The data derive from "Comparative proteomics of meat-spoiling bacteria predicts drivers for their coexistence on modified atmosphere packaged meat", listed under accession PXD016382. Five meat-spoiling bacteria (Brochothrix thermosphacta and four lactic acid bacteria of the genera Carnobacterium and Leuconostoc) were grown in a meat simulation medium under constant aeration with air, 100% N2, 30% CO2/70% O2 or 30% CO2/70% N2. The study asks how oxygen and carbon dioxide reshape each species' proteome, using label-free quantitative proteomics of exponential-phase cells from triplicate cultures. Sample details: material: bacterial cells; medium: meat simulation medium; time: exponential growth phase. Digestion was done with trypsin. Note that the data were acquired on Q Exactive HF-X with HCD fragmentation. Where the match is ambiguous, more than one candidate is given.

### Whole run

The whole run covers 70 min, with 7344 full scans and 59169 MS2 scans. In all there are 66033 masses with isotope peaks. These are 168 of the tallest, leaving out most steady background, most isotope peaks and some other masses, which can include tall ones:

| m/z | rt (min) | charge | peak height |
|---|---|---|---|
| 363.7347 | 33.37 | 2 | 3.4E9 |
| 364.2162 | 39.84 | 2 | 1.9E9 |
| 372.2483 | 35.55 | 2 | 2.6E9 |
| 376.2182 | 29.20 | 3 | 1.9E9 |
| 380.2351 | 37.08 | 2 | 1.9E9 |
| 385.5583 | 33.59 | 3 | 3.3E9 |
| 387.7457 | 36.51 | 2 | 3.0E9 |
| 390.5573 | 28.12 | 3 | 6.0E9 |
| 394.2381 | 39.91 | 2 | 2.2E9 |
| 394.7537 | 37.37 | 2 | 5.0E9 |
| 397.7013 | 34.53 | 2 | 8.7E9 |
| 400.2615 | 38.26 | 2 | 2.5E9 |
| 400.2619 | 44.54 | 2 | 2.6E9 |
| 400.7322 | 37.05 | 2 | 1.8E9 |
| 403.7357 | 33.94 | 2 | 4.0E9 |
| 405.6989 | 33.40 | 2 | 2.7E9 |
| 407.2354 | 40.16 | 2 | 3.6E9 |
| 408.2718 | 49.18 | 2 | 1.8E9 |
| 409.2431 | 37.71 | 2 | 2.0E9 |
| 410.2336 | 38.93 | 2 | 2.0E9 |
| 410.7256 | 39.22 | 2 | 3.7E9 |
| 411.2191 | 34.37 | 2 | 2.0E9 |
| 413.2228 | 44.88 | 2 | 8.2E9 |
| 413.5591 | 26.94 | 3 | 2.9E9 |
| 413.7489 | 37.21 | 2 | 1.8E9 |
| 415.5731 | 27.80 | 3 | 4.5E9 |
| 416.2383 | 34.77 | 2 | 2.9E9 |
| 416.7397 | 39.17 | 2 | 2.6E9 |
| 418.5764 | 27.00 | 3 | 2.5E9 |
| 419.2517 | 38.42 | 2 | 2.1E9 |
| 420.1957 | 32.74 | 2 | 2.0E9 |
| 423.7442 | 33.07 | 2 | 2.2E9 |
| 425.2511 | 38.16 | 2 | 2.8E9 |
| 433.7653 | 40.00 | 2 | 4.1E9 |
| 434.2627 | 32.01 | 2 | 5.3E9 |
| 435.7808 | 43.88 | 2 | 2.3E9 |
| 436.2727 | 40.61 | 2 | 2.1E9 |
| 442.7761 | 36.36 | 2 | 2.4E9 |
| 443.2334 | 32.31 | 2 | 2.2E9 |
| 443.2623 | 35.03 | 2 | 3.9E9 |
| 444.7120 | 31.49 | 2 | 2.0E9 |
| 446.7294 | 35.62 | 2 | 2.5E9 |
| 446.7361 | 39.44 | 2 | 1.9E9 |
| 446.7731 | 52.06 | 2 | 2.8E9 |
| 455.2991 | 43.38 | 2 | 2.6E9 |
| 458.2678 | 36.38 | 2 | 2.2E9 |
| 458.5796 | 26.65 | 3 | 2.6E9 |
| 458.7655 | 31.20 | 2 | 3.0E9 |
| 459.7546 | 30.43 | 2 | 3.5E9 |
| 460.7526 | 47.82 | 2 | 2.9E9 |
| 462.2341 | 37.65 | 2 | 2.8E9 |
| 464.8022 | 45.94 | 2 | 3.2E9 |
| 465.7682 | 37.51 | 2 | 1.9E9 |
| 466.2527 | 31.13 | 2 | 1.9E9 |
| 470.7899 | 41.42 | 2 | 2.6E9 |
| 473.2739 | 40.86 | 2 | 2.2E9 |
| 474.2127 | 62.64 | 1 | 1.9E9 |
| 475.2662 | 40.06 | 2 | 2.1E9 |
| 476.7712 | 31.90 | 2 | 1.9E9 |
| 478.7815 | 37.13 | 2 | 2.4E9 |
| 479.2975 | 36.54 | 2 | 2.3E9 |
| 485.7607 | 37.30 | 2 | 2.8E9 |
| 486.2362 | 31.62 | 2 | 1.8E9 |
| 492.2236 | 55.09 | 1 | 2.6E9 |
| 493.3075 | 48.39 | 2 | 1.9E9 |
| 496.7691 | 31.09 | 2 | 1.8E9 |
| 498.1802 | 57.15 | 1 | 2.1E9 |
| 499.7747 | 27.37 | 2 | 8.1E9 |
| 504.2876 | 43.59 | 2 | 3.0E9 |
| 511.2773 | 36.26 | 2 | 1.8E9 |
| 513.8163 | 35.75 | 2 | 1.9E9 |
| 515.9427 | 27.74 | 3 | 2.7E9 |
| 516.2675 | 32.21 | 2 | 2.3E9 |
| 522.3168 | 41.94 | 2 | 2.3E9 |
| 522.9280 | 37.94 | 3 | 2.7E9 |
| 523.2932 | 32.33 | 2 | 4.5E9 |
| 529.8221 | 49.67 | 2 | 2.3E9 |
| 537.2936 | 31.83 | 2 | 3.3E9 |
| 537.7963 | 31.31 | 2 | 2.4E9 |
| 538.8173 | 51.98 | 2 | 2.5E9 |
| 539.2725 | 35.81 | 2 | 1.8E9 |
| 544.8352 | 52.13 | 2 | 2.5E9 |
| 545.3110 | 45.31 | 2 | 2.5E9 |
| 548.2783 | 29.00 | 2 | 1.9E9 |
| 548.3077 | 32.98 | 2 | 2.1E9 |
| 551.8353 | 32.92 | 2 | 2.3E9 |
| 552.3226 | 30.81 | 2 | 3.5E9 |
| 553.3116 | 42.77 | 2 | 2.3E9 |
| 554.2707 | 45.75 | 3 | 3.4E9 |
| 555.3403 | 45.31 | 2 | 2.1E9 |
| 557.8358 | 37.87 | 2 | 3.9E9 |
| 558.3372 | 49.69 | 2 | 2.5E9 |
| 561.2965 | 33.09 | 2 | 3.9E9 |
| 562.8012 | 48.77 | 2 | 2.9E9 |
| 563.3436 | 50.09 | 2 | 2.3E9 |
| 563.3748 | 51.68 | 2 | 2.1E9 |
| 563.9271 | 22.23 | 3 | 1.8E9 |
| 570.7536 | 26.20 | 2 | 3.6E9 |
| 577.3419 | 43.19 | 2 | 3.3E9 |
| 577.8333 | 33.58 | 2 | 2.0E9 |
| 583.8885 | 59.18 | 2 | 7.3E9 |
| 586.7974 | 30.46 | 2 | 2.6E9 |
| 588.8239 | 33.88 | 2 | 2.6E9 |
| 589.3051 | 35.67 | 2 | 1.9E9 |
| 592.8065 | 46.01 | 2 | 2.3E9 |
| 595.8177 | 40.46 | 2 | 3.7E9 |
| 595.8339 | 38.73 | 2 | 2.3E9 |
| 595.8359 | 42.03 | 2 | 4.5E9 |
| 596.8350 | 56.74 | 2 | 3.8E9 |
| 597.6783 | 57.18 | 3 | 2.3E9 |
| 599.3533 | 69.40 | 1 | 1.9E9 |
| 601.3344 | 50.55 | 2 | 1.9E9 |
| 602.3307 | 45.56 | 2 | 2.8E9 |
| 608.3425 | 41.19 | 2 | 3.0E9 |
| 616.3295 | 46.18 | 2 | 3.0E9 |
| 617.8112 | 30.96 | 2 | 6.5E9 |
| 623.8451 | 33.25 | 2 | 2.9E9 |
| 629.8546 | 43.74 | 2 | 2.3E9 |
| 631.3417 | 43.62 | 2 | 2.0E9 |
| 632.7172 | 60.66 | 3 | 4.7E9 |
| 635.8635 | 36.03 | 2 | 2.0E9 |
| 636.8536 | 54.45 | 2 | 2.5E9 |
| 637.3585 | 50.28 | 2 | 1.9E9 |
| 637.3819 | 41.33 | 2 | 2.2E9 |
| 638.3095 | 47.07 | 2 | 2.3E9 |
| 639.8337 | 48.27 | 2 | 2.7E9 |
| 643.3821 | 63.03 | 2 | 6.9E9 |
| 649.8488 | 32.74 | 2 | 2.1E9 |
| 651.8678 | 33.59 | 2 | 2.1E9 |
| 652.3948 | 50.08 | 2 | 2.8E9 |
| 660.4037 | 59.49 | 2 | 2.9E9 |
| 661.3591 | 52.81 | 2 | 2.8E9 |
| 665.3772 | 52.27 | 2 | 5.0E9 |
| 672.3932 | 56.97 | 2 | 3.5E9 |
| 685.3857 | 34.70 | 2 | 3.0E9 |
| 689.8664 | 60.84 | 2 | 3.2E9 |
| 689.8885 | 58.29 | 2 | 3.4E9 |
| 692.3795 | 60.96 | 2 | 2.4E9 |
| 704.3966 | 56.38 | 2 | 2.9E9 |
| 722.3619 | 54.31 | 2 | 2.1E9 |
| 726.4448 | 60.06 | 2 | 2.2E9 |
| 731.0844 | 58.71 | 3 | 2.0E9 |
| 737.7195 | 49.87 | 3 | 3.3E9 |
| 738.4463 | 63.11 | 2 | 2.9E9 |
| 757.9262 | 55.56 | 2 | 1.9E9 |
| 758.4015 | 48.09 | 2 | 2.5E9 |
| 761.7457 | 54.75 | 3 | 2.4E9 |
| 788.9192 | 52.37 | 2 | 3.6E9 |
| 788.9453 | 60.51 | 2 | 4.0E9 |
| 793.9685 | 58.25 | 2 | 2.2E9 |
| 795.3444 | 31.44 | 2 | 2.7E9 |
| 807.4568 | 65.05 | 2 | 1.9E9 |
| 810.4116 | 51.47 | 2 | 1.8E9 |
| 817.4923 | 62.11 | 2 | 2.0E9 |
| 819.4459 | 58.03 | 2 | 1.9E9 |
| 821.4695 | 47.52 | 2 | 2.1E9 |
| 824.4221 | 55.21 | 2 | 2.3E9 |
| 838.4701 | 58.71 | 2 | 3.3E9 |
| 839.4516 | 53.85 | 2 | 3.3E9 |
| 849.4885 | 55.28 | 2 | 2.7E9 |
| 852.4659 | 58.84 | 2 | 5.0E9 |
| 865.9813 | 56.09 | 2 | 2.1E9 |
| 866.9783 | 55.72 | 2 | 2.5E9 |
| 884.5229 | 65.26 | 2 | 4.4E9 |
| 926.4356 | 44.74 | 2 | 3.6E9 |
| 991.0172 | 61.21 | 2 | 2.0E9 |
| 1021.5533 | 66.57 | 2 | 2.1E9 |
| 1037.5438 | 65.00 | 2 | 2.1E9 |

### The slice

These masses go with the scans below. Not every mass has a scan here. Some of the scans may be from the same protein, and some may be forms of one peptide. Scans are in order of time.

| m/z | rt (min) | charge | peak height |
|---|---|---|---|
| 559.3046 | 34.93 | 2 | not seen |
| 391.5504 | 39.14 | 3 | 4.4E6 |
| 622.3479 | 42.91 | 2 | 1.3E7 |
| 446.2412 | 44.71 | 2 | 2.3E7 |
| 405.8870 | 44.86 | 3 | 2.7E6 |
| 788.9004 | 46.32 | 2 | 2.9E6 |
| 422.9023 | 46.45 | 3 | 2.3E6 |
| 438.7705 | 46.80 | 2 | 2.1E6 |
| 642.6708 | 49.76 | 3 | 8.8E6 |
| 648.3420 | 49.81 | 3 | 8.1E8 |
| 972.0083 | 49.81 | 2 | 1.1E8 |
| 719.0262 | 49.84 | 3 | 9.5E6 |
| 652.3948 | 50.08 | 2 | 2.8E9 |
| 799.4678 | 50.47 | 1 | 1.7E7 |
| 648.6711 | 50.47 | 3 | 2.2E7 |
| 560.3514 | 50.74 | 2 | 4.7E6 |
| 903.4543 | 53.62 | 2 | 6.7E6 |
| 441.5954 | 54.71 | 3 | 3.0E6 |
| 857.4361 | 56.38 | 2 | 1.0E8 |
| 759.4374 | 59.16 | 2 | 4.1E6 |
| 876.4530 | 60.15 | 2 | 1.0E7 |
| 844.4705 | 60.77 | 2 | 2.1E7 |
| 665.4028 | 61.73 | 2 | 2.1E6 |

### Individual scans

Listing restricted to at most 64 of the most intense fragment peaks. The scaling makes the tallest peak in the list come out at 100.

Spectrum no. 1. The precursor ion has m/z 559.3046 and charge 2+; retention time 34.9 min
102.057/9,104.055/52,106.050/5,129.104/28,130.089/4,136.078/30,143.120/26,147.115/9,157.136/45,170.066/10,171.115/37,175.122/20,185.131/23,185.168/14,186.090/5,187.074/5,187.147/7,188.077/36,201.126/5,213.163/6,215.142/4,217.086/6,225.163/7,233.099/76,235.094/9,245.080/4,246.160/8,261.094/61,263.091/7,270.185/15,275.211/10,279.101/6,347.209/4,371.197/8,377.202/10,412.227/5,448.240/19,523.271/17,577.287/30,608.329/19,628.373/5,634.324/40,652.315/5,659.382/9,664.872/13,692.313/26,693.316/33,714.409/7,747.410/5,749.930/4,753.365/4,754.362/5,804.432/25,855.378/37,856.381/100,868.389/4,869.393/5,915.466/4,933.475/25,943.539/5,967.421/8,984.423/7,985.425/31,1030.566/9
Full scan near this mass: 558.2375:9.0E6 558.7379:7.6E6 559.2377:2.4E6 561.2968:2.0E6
Best match: AIEGIGTEATR
Estimated confidence: 0.99
Alternative assignments: none
From: DNA topoisomerase (CNY62_01530, A0A1D2LZI6)
Identified fragments: 102.057 -> imm. E, 157.136 -> a2, 175.122 -> y1, 185.131 -> b2, 347.209 -> y3, 371.197 -> b4, 634.324 -> y6, 747.410 -> y7, 804.432 -> y8, 915.466 -> y9-H2O, 933.475 -> y9
Probable second peptide in the scan: MEYDEAMAR [z=2] - 246.160 -> y2, 261.094 -> b2, 377.202 -> y3, 448.240 -> y4, 577.287 -> y5, 692.313 -> y6, 855.378 -> y7, 984.423 -> y8

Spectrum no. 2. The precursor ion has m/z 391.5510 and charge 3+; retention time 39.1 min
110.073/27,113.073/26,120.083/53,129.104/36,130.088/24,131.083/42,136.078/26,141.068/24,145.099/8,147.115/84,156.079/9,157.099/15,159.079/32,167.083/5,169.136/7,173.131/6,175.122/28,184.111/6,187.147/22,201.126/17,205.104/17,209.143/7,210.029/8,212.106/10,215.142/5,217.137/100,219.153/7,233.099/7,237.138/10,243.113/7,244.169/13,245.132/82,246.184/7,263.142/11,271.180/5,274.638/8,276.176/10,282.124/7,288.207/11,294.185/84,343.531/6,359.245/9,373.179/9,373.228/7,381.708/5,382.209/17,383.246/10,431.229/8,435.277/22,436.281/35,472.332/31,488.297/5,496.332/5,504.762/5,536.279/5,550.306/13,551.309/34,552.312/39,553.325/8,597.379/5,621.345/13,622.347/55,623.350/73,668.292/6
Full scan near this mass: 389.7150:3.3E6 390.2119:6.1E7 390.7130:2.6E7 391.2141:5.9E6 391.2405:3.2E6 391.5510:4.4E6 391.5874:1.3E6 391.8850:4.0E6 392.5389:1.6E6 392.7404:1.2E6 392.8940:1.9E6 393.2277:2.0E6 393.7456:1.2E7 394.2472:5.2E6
Best match: GSHFFTLHVK
Estimated confidence: 0.99
Alternative assignments: none
From: DNA protection during starvation protein (dps, A0A2X0QGW3)
Identified fragments: 110.073 -> imm. H, 120.083 -> imm. F, 129.104 -> y1-H2O, 130.088 -> y1-NH3, 147.115 -> y1, 246.184 -> y2, 282.124 -> b3, 343.531 -> y8+++, 383.246 -> y3, 496.332 -> y4, 504.762 -> b9-H2O++, 597.379 -> y5

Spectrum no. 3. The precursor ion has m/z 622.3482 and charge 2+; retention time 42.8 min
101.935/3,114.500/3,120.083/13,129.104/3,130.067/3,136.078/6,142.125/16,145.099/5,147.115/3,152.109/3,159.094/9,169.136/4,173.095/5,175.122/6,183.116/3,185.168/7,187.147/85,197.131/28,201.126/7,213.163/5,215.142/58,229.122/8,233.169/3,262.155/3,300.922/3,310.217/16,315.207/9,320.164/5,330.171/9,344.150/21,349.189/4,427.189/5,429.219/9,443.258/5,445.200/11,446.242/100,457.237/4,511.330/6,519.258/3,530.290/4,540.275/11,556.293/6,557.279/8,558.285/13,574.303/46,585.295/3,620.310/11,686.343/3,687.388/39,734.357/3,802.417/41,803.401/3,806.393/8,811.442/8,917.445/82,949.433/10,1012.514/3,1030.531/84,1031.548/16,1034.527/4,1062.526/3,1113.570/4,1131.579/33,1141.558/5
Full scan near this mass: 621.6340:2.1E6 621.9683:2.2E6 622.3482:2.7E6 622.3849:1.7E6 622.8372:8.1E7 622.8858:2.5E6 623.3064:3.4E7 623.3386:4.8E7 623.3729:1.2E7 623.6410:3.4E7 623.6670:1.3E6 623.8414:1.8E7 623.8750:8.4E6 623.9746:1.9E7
Best match: TAFLGQDPVPAK
Estimated confidence: 0.40
Alternative assignments: none
From: DNA protection during starvation protein (dps, A0A2X0QGW3), if the peptide is right
Identified fragments: 120.083 -> imm. F, 129.104 -> y1-H2O, 145.099 -> a2, 147.115 -> y1, 173.095 -> b2, 201.126 -> y2-NH3, 315.207 -> y3, 320.164 -> b3, 511.330 -> y5, 811.442 -> y8

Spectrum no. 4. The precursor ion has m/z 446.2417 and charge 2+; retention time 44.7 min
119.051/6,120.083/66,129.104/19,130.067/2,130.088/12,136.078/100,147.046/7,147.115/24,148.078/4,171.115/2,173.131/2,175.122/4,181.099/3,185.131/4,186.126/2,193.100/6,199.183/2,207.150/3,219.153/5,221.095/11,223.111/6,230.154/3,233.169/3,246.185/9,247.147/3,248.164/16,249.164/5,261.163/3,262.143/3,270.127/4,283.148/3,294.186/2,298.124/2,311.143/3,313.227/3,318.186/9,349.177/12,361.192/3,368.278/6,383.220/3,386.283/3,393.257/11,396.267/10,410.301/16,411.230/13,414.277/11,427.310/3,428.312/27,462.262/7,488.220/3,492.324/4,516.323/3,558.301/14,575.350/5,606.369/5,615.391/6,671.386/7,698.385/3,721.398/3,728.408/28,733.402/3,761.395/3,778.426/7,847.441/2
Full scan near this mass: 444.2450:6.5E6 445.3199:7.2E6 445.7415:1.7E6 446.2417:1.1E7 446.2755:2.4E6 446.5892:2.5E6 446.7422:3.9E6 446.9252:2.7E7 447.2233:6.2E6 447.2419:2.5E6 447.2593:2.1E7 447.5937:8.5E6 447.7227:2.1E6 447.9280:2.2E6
Best match: YGLFYTK
Estimated confidence: 0.99
Alternative assignments: none
From: DNA protection during starvation protein (dps, A0A2X0QGW3)
Identified fragments: 120.083 -> imm. F, 129.104 -> y1-H2O, 130.088 -> y1-NH3, 136.078 -> imm. Y, 147.115 -> y1, 171.115 -> int GL, 193.100 -> a2, 221.095 -> b2, 230.154 -> y2-H2O, 233.169 -> int LF-CO, 248.164 -> y2, 261.163 -> int LF, 283.148 -> int FY-CO, 311.143 -> int FY, 318.186 -> int GLF, 411.230 -> y3, 558.301 -> y4, 671.386 -> y5, 728.408 -> y6

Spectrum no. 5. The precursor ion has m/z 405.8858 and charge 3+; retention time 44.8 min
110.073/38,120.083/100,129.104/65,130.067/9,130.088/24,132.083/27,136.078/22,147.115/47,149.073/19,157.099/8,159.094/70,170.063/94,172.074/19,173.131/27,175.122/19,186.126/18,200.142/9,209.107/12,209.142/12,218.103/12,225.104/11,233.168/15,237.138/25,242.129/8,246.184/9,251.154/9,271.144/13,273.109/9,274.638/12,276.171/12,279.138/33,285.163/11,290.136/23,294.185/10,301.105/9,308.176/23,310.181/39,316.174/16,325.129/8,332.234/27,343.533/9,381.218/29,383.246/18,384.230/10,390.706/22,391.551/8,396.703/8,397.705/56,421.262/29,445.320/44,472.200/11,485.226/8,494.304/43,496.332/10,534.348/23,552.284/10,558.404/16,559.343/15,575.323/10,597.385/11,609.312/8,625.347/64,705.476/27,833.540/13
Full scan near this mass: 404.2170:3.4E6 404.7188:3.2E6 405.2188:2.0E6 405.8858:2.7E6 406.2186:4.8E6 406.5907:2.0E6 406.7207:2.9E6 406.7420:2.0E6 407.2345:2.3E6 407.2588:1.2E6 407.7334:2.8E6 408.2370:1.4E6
Against scan 2, this peptide measures about 43.00 Da heavier. Recurring here: that scan's y1, y2, y3, y4, y5 and y8+++. Shifted by that mass: that scan's b3 to 325.129.
Best match: [Carbamyl]-GSHFFTLHVK
Estimated confidence: 0.50
Alternative assignments: none
From: DNA protection during starvation protein (dps, A0A2X0QGW3), if the peptide is right
Identified fragments: 110.073 -> imm. H, 120.083 -> imm. F, 129.104 -> y1-H2O, 130.088 -> y1-NH3, 147.115 -> y1, 246.184 -> y2, 325.129 -> b3, 343.533 -> y8+++, 383.246 -> y3, 472.200 -> b4, 496.332 -> y4, 597.385 -> y5

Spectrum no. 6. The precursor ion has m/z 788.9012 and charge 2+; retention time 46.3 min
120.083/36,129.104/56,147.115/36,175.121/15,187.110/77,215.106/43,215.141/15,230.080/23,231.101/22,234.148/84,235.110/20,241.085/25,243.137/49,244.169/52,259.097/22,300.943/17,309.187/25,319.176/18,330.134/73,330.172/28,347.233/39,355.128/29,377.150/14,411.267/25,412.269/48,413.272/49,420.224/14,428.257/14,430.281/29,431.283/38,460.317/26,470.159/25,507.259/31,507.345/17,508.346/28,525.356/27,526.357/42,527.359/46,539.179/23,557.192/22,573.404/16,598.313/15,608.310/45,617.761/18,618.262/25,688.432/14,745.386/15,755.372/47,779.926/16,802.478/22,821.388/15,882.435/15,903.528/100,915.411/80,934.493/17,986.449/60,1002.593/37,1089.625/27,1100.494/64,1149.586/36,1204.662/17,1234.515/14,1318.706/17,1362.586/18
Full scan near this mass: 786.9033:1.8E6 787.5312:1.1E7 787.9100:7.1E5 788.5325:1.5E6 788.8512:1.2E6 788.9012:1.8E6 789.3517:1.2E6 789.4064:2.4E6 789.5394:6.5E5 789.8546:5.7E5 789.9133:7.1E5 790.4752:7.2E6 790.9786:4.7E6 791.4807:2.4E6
Best match: EENDSVTNDLLISK
Estimated confidence: 0.99
Alternative assignments: none
From: DNA protection during starvation protein (dps, A0A2X0QGW3)
Identified fragments: 129.104 -> y1-H2O, 147.115 -> y1, 231.101 -> a2, 234.148 -> y2, 241.085 -> b2-H2O, 259.097 -> b2, 347.233 -> y3, 355.128 -> b3-H2O, 460.317 -> y4, 470.159 -> b4-H2O, 557.192 -> b5-H2O, 573.404 -> y5, 688.432 -> y6, 802.478 -> y7, 903.528 -> y8, 1002.593 -> y9, 1089.625 -> y10, 1204.662 -> y11, 1318.706 -> y12

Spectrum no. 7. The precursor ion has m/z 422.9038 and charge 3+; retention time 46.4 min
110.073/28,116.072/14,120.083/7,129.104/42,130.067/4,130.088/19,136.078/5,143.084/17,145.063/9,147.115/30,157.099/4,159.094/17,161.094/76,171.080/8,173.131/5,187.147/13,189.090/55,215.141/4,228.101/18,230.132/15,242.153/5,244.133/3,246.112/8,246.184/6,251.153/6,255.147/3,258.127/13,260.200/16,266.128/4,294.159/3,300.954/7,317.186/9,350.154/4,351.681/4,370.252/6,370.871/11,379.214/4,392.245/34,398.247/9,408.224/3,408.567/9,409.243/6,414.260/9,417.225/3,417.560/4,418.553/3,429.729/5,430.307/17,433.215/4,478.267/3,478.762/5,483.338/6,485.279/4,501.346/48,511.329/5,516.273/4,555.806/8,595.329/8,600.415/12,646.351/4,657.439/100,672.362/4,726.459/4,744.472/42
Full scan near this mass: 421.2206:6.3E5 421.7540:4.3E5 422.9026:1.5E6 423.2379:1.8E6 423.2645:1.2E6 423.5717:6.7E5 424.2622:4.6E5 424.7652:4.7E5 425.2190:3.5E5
Best match: [Carbamyl]-LHQLHWYVK
Estimated confidence: 0.50
Alternative assignments: none
From: DNA protection during starvation protein (dps, A0A2X0QGW3), if the peptide is right
Identified fragments: 110.073 -> imm. H, 129.104 -> a1, 130.088 -> y1-NH3, 136.078 -> imm. Y, 147.115 -> y1, 157.099 -> b1, 159.094 -> imm. W, 246.184 -> y2, 294.159 -> b2, 370.871 -> y8+++, 379.214 -> int HQL, 409.243 -> y3, 417.225 -> prec-NH3+++, 417.560 -> prec-NH3+++ M+1, 429.729 -> b6++, 478.762 -> y7-NH3++, 516.273 -> int HQLH, 555.806 -> y8++, 595.329 -> y4, 672.362 -> b5

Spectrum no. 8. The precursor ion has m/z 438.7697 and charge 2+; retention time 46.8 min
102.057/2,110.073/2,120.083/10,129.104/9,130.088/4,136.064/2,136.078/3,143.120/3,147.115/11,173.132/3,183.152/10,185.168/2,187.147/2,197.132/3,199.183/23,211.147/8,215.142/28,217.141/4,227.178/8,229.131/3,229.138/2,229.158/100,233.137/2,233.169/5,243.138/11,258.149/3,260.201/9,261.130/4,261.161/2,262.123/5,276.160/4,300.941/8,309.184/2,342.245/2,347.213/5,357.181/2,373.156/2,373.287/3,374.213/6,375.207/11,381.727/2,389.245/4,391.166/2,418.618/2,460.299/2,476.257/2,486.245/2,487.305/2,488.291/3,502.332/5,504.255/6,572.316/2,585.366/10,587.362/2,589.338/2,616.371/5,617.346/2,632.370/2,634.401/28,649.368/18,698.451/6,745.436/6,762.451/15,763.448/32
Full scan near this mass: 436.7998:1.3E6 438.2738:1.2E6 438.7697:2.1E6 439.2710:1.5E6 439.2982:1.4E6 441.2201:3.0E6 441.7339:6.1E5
Best match: IEGGFLIK
Estimated confidence: 0.90
Alternative assignments: none
From: DNA topoisomerase (CNY62_01530, A0A1D2LZI6)
Identified fragments: 102.057 -> imm. E, 120.083 -> imm. F, 129.104 -> y1-H2O, 130.088 -> y1-NH3, 147.115 -> y1, 215.142 -> a2, 243.138 -> b2, 260.201 -> y2, 262.123 -> int GGF, 357.181 -> b4, 373.287 -> y3, 375.207 -> int GGFL, 391.166 -> int EGGF, 476.257 -> a5, 486.245 -> b5-H2O, 504.255 -> b5, 634.401 -> y6, 745.436 -> y7-H2O, 763.448 -> y7

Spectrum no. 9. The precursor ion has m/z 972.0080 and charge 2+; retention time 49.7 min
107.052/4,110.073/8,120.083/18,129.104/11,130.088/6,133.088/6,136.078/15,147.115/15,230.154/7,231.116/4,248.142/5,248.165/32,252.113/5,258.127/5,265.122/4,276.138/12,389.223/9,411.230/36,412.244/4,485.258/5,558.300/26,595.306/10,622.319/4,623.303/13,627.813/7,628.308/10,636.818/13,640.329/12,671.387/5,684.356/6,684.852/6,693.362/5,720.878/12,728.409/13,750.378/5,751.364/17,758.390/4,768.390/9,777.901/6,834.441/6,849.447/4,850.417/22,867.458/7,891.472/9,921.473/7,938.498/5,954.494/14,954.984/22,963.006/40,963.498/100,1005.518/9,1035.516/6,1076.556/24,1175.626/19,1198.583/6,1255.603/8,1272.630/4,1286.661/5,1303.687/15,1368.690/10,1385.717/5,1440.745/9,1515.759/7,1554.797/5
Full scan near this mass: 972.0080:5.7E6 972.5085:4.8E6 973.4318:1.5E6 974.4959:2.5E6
Relative to scan 4, this peptide measures about 1051.53 Da heavier. Recurring here: scan 4's y1, y2, y3, y4, y5 and y6. Moved by the same mass: that scan's b2 to 1272.630 (b11 here).
Best match: QFLNHQVANYGLFYTK
Estimated confidence: 0.99
Alternative assignments: none
From: DNA protection during starvation protein (dps, A0A2X0QGW3)
Identified fragments: 110.073 -> imm. H, 120.083 -> imm. F, 129.104 -> y1-H2O, 130.088 -> y1-NH3, 136.078 -> imm. Y, 147.115 -> y1, 230.154 -> y2-H2O, 248.142 -> a2, 248.165 -> y2, 252.113 -> int NH, 258.127 -> b2-H2O, 265.122 -> int YT, 276.138 -> b2, 389.223 -> b3, 411.230 -> y3, 485.258 -> b4-H2O, 558.300 -> y4, 622.319 -> b5-H2O, 623.303 -> b5-NH3, 627.813 -> b11-H2O++, 628.308 -> b11-NH3++, 636.818 -> b11++, 640.329 -> b5, 671.387 -> y5, 684.356 -> b12-H2O++, 684.852 -> b12-NH3++, 693.362 -> b12++, 720.878 -> y12++, 728.409 -> y6, 750.378 -> b6-H2O, 751.364 -> b6-NH3, 758.390 -> b13-NH3++, 768.390 -> b6, 777.901 -> y13++, 834.441 -> y14++, 849.447 -> b7-H2O, 867.458 -> b7, 891.472 -> y7, 921.473 -> b8-NH3, 938.498 -> b8, 963.006 -> prec-H2O++, 963.498 -> prec-NH3++, 1005.518 -> y8, 1035.516 -> b9-NH3, 1076.556 -> y9, 1175.626 -> y10, 1198.583 -> b10-NH3, 1255.603 -> b11-NH3, 1272.630 -> b11, 1286.661 -> y11-NH3, 1303.687 -> y11, 1368.690 -> b12-NH3, 1385.717 -> b12, 1440.745 -> y12, 1515.759 -> b13-NH3, 1554.797 -> y13

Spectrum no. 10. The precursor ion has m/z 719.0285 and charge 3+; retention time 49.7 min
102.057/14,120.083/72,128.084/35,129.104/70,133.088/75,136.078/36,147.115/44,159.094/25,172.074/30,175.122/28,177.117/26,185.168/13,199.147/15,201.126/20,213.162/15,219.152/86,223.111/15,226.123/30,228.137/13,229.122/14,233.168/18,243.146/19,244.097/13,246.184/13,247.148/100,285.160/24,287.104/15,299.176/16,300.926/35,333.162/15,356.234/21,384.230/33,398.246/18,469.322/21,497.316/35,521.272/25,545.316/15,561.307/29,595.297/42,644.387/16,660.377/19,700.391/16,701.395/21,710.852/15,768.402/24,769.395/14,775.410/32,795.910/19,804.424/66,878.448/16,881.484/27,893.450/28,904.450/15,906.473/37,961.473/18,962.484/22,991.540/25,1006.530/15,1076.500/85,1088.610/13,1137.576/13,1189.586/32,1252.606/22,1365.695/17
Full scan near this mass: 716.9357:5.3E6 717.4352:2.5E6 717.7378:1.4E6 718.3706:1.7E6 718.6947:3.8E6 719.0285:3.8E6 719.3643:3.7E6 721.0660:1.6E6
Best match: no confident match

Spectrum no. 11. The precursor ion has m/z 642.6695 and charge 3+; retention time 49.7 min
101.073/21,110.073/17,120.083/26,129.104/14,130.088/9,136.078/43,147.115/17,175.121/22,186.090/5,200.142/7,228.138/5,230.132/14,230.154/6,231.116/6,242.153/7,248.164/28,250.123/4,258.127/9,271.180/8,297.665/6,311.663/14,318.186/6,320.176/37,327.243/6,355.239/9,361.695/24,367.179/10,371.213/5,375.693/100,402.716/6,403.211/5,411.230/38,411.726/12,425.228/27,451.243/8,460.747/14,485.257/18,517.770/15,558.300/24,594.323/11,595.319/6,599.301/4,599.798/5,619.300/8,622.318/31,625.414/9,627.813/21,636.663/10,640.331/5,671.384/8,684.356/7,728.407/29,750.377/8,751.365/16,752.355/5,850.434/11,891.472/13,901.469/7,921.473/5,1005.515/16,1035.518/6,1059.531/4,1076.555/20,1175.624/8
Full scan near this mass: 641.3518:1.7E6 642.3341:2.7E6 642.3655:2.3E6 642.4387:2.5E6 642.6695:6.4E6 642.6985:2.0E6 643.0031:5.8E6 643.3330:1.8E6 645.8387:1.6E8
Against scan 9, the neutral mass is about 17.01 Da lighter. The peaks in common include that scan's y3, y4, y5, y6, y7, y8, y9 and y10. Shifted by that mass: scan 9's b6 to 751.365, b7 to 850.434, b8 to 921.473.
Best match: [Gln->pyro-Glu]-QFLNHQVANYGLFYTK
Estimated confidence: 0.90
Alternative assignments: none
From: DNA protection during starvation protein (dps, A0A2X0QGW3)
Identified fragments: 101.073 -> imm. Q, 110.073 -> imm. H, 120.083 -> imm. F, 129.104 -> y1-H2O, 130.088 -> y1-NH3, 136.078 -> imm. Y, 147.115 -> y1, 186.090 -> int AN, 200.142 -> int LN-CO, 228.138 -> int LN, 230.154 -> y2-H2O, 231.116 -> a2, 248.164 -> y2, 318.186 -> int GLF, 367.179 -> b6-H2O++, 411.230 -> y3, 558.300 -> y4, 599.798 -> b10++, 619.300 -> b11-H2O++, 636.663 -> prec-H2O+++, 671.384 -> y5, 728.407 -> y6, 751.365 -> b6, 850.434 -> b7, 891.472 -> y7, 921.473 -> b8, 1005.515 -> y8, 1035.518 -> b9, 1059.531 -> y9-NH3, 1076.555 -> y9, 1175.624 -> y10

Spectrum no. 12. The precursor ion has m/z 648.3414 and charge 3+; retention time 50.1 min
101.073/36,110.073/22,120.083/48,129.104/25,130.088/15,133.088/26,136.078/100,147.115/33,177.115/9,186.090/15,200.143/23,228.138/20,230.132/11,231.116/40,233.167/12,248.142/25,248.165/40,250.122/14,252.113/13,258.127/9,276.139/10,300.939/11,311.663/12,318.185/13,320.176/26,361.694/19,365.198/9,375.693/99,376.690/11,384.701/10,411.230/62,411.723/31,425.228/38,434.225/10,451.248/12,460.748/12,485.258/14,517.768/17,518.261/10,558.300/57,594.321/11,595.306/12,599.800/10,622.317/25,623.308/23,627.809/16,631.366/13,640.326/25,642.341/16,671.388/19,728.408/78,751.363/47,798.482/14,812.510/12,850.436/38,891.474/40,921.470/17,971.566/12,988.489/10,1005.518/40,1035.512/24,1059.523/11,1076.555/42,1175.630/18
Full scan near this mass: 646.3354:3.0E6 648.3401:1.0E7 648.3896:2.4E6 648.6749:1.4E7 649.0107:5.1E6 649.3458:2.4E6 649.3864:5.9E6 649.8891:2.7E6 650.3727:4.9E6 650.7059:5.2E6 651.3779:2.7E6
The same neutral mass as scan 9, in a different charge state and at about the same time. The peaks in common include scan 9's y3, y4, y5, y6, y7, y8, y9 and y10.
Best match: QFLNHQVANYGLFYTK
Estimated confidence: 0.99
Alternative assignments: none
From: DNA protection during starvation protein (dps, A0A2X0QGW3)
Identified fragments: 101.073 -> a1, 110.073 -> imm. H, 120.083 -> imm. F, 129.104 -> y1-H2O, 130.088 -> y1-NH3, 136.078 -> imm. Y, 147.115 -> y1, 186.090 -> int AN, 200.143 -> int LN-CO, 228.138 -> int LN, 248.142 -> a2, 248.165 -> y2, 252.113 -> int NH, 258.127 -> b2-H2O, 276.139 -> b2, 311.663 -> b5-H2O++, 318.185 -> int GLF, 365.198 -> int LNH, 375.693 -> b6-H2O++, 384.701 -> b6++, 411.230 -> y3, 425.228 -> b7-H2O++, 460.748 -> b8-H2O++, 485.258 -> b4-H2O, 517.768 -> b9-H2O++, 518.261 -> b9-NH3++, 558.300 -> y4, 599.800 -> b10-NH3++, 622.317 -> b5-H2O, 623.308 -> b5-NH3, 627.809 -> b11-H2O++, 640.326 -> b5, 642.341 -> prec-H2O+++, 671.388 -> y5, 728.408 -> y6, 751.363 -> b6-NH3, 850.436 -> b7-NH3, 891.474 -> y7, 921.470 -> b8-NH3, 988.489 -> y8-NH3, 1005.518 -> y8, 1035.512 -> b9-NH3, 1059.523 -> y9-NH3, 1076.555 -> y9, 1175.630 -> y10

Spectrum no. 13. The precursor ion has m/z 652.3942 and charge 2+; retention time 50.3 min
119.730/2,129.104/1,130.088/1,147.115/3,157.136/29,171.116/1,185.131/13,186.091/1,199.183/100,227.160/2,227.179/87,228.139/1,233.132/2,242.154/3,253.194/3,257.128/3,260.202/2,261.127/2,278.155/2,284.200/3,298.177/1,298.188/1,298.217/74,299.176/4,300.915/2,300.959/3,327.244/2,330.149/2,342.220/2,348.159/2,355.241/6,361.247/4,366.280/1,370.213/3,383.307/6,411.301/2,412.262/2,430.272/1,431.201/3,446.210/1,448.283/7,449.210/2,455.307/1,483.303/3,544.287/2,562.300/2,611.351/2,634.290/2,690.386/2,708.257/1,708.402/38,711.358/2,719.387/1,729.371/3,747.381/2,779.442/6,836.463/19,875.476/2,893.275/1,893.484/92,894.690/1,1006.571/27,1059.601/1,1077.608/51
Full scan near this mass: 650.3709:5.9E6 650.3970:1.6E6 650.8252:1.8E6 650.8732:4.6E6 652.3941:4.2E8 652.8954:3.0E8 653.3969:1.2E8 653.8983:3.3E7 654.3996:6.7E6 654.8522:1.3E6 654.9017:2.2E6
Best match: LIAIGGAPYSTLK
Estimated confidence: 0.99
Alternative assignments: none
From: DNA protection during starvation protein (dps, A0A2X0QGW3)
Identified fragments: 129.104 -> y1-H2O, 130.088 -> y1-NH3, 147.115 -> y1, 157.136 -> int IA-CO, 171.116 -> int IG, 185.131 -> int IA, 186.091 -> int GGA, 199.183 -> a2, 227.179 -> b2, 228.139 -> int IGG, 233.132 -> int PY-CO, 242.154 -> int AIG, 260.202 -> y2, 261.127 -> int PY, 298.217 -> b3, 299.176 -> int AIGG, 330.149 -> int PYS-H2O, 348.159 -> int PYS, 355.241 -> int IAIG, 361.247 -> y3, 383.307 -> a4, 411.301 -> b4, 430.272 -> y4-H2O, 448.283 -> y4, 449.210 -> int PYST, 611.351 -> y5, 690.386 -> y6-H2O, 708.402 -> y6, 779.442 -> y7, 836.463 -> y8, 875.476 -> y9-H2O, 893.484 -> y9, 1006.571 -> y10, 1059.601 -> y11-H2O, 1077.608 -> y11

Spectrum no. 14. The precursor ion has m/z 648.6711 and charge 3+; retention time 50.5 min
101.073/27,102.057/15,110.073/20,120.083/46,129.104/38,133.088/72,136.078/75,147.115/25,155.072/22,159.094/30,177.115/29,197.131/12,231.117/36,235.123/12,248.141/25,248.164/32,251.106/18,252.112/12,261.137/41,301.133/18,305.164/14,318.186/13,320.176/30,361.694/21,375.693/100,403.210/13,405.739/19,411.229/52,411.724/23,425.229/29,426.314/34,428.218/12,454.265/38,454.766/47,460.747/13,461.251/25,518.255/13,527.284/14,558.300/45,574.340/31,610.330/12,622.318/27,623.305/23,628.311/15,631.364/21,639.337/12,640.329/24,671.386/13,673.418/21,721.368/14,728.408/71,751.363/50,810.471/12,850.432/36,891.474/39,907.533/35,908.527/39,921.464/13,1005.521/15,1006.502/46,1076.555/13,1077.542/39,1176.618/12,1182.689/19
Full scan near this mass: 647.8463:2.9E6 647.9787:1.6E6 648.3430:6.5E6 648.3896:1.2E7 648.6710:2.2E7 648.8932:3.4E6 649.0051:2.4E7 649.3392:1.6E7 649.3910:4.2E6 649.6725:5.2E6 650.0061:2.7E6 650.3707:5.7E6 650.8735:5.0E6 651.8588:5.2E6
Compared with scan 12, this peptide measures about 0.99 Da heavier. Recurring here: that scan's b5, y1, y2, y3, y4, y5, y6 and y7. Moved by the same mass: that scan's y8 to 1006.502, y9 to 1077.542, y10 to 1176.618.
Best match: QFLNHQVAN[Deamidated]YGLFYTK
Estimated confidence: 0.98
Alternative assignments: none
From: DNA protection during starvation protein (dps, A0A2X0QGW3)
Identified fragments: 101.073 -> a1, 110.073 -> imm. H, 120.083 -> imm. F, 129.104 -> y1-H2O, 136.078 -> imm. Y, 147.115 -> y1, 248.141 -> a2, 248.164 -> y2, 252.112 -> int NH, 318.186 -> int GLF, 375.693 -> b6-H2O++, 411.229 -> y3, 425.229 -> b7-H2O++, 460.747 -> b8-H2O++, 558.300 -> y4, 622.318 -> b5-H2O, 623.305 -> b5-NH3, 628.311 -> b11-H2O++, 640.329 -> b5, 671.386 -> y5, 721.368 -> y12++, 728.408 -> y6, 751.363 -> b6-NH3, 850.432 -> b7-NH3, 891.474 -> y7, 921.464 -> b8-NH3, 1006.502 -> y8, 1077.542 -> y9, 1176.618 -> y10

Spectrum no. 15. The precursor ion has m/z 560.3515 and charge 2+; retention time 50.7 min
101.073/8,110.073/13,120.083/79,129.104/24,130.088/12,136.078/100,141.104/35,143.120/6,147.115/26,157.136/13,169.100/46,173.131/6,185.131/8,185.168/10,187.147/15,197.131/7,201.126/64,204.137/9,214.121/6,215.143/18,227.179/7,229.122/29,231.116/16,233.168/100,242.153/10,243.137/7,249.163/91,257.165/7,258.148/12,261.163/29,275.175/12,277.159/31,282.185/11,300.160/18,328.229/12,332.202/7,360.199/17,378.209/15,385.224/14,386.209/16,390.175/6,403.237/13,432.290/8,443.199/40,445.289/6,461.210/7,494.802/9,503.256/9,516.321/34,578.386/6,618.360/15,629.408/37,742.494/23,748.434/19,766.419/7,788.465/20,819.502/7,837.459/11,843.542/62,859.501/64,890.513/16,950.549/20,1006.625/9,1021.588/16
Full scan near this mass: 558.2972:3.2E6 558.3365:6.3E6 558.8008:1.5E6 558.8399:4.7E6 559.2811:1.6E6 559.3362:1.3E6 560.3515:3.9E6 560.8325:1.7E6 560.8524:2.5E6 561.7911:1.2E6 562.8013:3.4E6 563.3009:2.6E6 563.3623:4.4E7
Best match: LYTLLLQQK
Estimated confidence: 0.99
Alternative assignments: none
From: DNA topoisomerase (CNY62_01530, A0A1D2LZI6)
Identified fragments: 101.073 -> imm. Q, 129.104 -> y1-H2O, 130.088 -> y1-NH3, 136.078 -> imm. Y, 147.115 -> y1, 249.163 -> a2, 257.165 -> y2-H2O, 258.148 -> y2-NH3, 275.175 -> y2, 277.159 -> b2, 328.229 -> int TLL, 360.199 -> b3-H2O, 378.209 -> b3, 385.224 -> y3-H2O, 386.209 -> y3-NH3, 403.237 -> y3, 494.802 -> y8-H2O++, 516.321 -> y4, 629.408 -> y5, 742.494 -> y6, 843.542 -> y7

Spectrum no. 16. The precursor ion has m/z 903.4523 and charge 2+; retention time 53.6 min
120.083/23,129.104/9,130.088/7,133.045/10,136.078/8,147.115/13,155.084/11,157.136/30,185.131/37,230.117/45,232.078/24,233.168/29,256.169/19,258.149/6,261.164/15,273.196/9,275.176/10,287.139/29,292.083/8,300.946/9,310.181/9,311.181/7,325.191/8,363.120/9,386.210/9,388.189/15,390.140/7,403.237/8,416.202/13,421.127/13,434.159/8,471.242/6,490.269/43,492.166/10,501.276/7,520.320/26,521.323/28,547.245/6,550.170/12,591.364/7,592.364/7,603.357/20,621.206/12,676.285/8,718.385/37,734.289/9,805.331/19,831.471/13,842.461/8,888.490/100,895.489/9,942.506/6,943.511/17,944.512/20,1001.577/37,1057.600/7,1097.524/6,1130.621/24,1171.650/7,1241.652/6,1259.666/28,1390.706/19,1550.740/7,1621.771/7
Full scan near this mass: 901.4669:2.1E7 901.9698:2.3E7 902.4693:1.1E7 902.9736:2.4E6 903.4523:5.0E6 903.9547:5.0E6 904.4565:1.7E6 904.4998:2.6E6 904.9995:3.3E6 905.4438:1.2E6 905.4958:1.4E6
Best match: AIAC[Carbamidomethyl]MEEIGIDISQQK
Estimated confidence: 0.99
Alternative assignments: none
From: Arsenate reductase (arsC, A0A1D2LTF0)
Identified fragments: 129.104 -> y1-H2O, 130.088 -> y1-NH3, 133.045 -> imm. C(cam), 147.115 -> y1, 157.136 -> a2, 185.131 -> b2, 232.078 -> int AC[Carbamidomethyl], 256.169 -> b3, 258.149 -> y2-NH3, 275.176 -> y2, 292.083 -> int C[Carbamidomethyl]M, 363.120 -> int AC[Carbamidomethyl]M, 386.210 -> y3-NH3, 390.140 -> int MEE, 403.237 -> y3, 416.202 -> b4, 421.127 -> int C[Carbamidomethyl]ME, 490.269 -> y4, 492.166 -> int AC[Carbamidomethyl]ME, 547.245 -> b5, 550.170 -> int C[Carbamidomethyl]MEE, 603.357 -> y5, 676.285 -> b6, 718.385 -> y6, 805.331 -> b7, 831.471 -> y7, 888.490 -> y8, 1001.577 -> y9, 1130.621 -> y10, 1241.652 -> y11-H2O, 1259.666 -> y11, 1390.706 -> y12, 1550.740 -> y13, 1621.771 -> y14

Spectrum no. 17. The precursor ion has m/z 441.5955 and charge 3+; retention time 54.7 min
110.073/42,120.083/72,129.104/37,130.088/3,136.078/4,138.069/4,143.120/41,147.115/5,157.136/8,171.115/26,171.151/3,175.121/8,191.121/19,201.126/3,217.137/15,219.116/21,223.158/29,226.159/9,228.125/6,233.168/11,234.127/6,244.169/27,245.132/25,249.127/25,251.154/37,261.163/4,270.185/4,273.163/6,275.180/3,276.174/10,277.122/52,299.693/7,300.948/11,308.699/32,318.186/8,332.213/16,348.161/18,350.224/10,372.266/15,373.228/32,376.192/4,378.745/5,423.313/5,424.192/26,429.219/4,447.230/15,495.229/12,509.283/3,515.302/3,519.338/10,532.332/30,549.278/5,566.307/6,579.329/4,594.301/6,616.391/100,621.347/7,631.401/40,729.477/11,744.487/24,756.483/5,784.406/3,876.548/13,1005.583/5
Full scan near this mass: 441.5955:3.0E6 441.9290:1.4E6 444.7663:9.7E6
Best match: VAFEFIPFKPK
Estimated confidence: 0.99
Alternative assignments: none
From: DNA topoisomerase (CNY62_01530, A0A1D2LZI6)
Identified fragments: 120.083 -> imm. F, 129.104 -> y1-H2O, 130.088 -> y1-NH3, 143.120 -> a2, 147.115 -> y1, 171.115 -> b2, 226.159 -> y2-H2O, 244.169 -> y2, 308.699 -> y5++, 318.186 -> b3, 348.161 -> int AFE, 372.266 -> y3, 373.228 -> int PFK, 424.192 -> int FEF, 429.219 -> b4-H2O, 447.230 -> b4, 495.229 -> int AFEF, 519.338 -> y4, 566.307 -> a5, 594.301 -> b5, 616.391 -> y5, 729.477 -> y6, 876.548 -> y7, 1005.583 -> y8

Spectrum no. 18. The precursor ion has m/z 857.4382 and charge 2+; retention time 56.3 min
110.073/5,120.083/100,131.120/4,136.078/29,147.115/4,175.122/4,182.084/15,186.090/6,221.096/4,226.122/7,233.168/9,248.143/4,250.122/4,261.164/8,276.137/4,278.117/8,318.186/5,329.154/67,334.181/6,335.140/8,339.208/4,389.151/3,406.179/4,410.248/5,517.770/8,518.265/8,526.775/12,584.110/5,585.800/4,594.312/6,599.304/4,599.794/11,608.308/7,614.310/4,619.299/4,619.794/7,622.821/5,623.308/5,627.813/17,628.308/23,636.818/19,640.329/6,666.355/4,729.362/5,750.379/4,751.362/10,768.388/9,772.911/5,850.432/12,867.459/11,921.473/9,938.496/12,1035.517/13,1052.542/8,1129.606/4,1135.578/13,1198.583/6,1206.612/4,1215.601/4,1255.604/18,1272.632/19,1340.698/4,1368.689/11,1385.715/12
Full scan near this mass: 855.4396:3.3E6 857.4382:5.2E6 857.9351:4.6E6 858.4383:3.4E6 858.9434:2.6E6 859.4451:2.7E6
Against scan 9, the neutral mass is about 229.14 Da lighter. Shared peaks include that scan's b2, b5, b6, b7, b8, b11, b11++ and b12. Shifted by that mass: scan 9's y3 to 182.084 (y1 here), y4 to 329.154 (y2 here).
Best match: QFLNHQVANYGLFY
Estimated confidence: 0.99
Alternative assignments: none
From: DNA protection during starvation protein (dps, A0A2X0QGW3)
Identified fragments: 110.073 -> imm. H, 120.083 -> imm. F, 136.078 -> imm. Y, 182.084 -> y1, 186.090 -> int AN, 221.096 -> int YG, 233.168 -> int FL-CO, 248.143 -> a2, 250.122 -> int NY-CO, 261.164 -> int FL, 276.137 -> b2, 278.117 -> int NY, 318.186 -> int GLF, 329.154 -> y2, 334.181 -> int YGL, 335.140 -> int NYG, 406.179 -> int ANYG, 517.770 -> b9-H2O++, 518.265 -> b9-NH3++, 526.775 -> b9++, 599.304 -> b10-H2O++, 599.794 -> b10-NH3++, 608.308 -> b10++, 623.308 -> b5-NH3, 627.813 -> b11-H2O++, 628.308 -> b11-NH3++, 636.818 -> b11++, 640.329 -> b5, 750.379 -> b6-H2O, 751.362 -> b6-NH3, 768.388 -> b6, 850.432 -> b7-NH3, 867.459 -> b7, 921.473 -> b8-NH3, 938.496 -> b8, 1035.517 -> b9-NH3, 1052.542 -> b9, 1198.583 -> b10-NH3, 1215.601 -> b10, 1255.604 -> b11-NH3, 1272.632 -> b11, 1368.689 -> b12-NH3, 1385.715 -> b12

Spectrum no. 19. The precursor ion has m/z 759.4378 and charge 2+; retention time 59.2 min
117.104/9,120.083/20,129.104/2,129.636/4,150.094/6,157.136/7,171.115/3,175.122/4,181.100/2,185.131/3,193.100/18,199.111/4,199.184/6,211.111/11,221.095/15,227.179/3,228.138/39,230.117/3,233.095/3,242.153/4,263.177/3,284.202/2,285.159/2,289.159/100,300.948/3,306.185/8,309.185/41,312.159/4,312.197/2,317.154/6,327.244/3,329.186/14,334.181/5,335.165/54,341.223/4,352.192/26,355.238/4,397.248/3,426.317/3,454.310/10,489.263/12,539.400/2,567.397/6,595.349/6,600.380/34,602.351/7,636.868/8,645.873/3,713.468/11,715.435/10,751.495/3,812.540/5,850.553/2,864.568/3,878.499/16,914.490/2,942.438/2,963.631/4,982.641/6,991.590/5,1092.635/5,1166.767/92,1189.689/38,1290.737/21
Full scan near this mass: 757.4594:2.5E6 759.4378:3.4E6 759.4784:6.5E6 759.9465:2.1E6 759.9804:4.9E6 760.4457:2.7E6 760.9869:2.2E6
Best match: VQTPTLYLIWQR
Estimated confidence: 0.99
Alternative assignments: none
From: DNA topoisomerase (CNY62_01530, A0A1D2LZI6)
Identified fragments: 175.122 -> y1, 211.111 -> b2-NH3, 228.138 -> b2, 312.159 -> b3-NH3, 312.197 -> int PTL, 329.186 -> b3, 489.263 -> y3, 595.349 -> y9++, 602.351 -> y4, 636.868 -> y10-H2O++, 645.873 -> y10++, 715.435 -> y5, 878.499 -> y6, 991.590 -> y7, 1092.635 -> y8, 1189.689 -> y9, 1290.737 -> y10

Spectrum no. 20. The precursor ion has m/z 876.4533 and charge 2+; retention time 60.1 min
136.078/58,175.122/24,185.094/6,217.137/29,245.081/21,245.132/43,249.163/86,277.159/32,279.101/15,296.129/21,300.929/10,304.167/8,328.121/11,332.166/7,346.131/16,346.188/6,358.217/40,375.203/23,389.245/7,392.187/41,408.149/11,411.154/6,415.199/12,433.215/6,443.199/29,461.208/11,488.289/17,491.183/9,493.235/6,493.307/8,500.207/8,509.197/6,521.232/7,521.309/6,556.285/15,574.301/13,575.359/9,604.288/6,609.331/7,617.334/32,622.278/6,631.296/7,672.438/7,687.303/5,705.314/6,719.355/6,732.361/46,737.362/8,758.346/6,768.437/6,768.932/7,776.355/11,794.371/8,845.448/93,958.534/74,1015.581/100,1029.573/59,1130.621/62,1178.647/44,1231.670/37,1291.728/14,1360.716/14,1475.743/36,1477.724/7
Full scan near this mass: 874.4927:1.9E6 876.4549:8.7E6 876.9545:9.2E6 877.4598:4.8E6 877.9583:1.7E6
Best match: LYDETTAILDEIAER
Estimated confidence: 0.99
Alternative assignments: none
From: DNA protection during starvation protein (dps, A0A2X0QGW3)
Identified fragments: 136.078 -> imm. Y, 175.122 -> y1, 245.081 -> int DE, 249.163 -> a2, 277.159 -> b2, 279.101 -> int YD, 304.167 -> y2, 328.121 -> int DET-H2O, 346.131 -> int DET, 375.203 -> y3, 392.187 -> b3, 408.149 -> int YDE, 488.289 -> y4, 493.235 -> a4, 509.197 -> int YDET, 521.232 -> b4, 617.334 -> y5, 622.278 -> b5, 705.314 -> b6-H2O, 732.361 -> y6, 776.355 -> b7-H2O, 794.371 -> b7, 845.448 -> y7, 958.534 -> y8, 1029.573 -> y9, 1130.621 -> y10, 1231.670 -> y11, 1360.716 -> y12, 1475.743 -> y13

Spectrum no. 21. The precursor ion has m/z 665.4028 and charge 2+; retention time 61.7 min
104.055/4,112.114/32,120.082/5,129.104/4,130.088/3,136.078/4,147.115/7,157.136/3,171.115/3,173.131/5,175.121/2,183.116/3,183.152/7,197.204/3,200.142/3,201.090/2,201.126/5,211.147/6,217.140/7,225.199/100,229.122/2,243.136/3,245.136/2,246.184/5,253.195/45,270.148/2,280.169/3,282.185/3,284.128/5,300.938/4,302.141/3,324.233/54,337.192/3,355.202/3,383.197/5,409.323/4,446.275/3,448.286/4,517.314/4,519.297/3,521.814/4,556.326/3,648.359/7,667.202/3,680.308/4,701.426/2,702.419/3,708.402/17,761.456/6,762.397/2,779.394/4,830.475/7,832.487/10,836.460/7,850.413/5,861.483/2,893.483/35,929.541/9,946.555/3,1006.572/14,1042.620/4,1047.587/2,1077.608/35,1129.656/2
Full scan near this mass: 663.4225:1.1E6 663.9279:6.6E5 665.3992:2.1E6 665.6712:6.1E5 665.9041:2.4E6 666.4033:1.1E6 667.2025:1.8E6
Against scan 13, this peptide measures about 26.02 Da heavier. Shared peaks include that scan's y1, y4, y6, y8, y9, y10 and y11. Shifted by that mass: that scan's b2 to 253.195, b3 to 324.233.
Best match: [Delta:H(2)C(2)]-LIAIGGAPYSTLK
Estimated confidence: 0.85
Alternative assignments: none
From: DNA protection during starvation protein (dps, A0A2X0QGW3)
Identified fragments: 112.114 -> a1, 129.104 -> y1-H2O, 130.088 -> y1-NH3, 136.078 -> imm. Y, 147.115 -> y1, 171.115 -> int IG, 225.199 -> a2, 253.195 -> b2, 324.233 -> b3, 448.286 -> y4, 708.402 -> y6, 836.460 -> y8, 893.483 -> y9, 1006.572 -> y10, 1077.608 -> y11

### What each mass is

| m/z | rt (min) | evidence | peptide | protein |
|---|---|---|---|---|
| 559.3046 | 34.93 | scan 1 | AIEGIGTEATR | DNA topoisomerase (A0A1D2LZI6) |
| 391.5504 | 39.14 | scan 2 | GSHFFTLHVK | dps |
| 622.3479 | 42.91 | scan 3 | TAFLGQDPVPAK (only a guess) | dps, if the peptide is right |
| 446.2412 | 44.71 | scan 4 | YGLFYTK | dps |
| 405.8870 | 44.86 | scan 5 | [Carbamyl]-GSHFFTLHVK (uncertain) | dps, if the peptide is right |
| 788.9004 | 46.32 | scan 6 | EENDSVTNDLLISK | dps |
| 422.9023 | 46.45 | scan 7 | [Carbamyl]-LHQLHWYVK (uncertain) | dps, if the peptide is right |
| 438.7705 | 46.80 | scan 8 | IEGGFLIK | DNA topoisomerase (A0A1D2LZI6) |
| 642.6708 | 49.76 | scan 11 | [Gln->pyro-Glu]-QFLNHQVANYGLFYTK | dps |
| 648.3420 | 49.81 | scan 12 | QFLNHQVANYGLFYTK | dps |
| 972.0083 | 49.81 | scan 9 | QFLNHQVANYGLFYTK | dps |
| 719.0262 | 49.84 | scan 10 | unknown | - |
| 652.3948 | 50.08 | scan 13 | LIAIGGAPYSTLK | dps |
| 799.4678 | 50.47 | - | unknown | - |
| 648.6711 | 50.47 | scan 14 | QFLNHQVAN[Deamidated]YGLFYTK | dps |
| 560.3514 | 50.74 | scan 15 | LYTLLLQQK | DNA topoisomerase (A0A1D2LZI6) |
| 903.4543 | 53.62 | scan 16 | AIAC[Carbamidomethyl]MEEIGIDISQQK | arsC |
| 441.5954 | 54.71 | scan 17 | VAFEFIPFKPK | DNA topoisomerase (A0A1D2LZI6) |
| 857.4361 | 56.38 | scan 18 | QFLNHQVANYGLFY | dps |
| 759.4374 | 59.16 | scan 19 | VQTPTLYLIWQR | DNA topoisomerase (A0A1D2LZI6) |
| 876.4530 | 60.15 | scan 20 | LYDETTAILDEIAER | dps |
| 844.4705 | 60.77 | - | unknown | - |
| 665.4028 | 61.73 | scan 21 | [Delta:H(2)C(2)]-LIAIGGAPYSTLK | dps |

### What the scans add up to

- Scans 1, 8, 15, 17 and 19: 5 peptides of DNA topoisomerase (CNY62_01530, A0A1D2LZI6). These scans cover residues 26-33, 181-189, 200-211, 509-519 and 691-701 of its 705 residues.
- Scans 2, 4, 6, 9, 11, 12, 13, 14, 18, 20 and 21: 7 peptides of DNA protection during starvation protein (dps, A0A2X0QGW3). These scans cover residues 11-26, 36-45, 49-76 and 122-135 of its 159 residues. Scans 3, 5 and 7 may belong here too.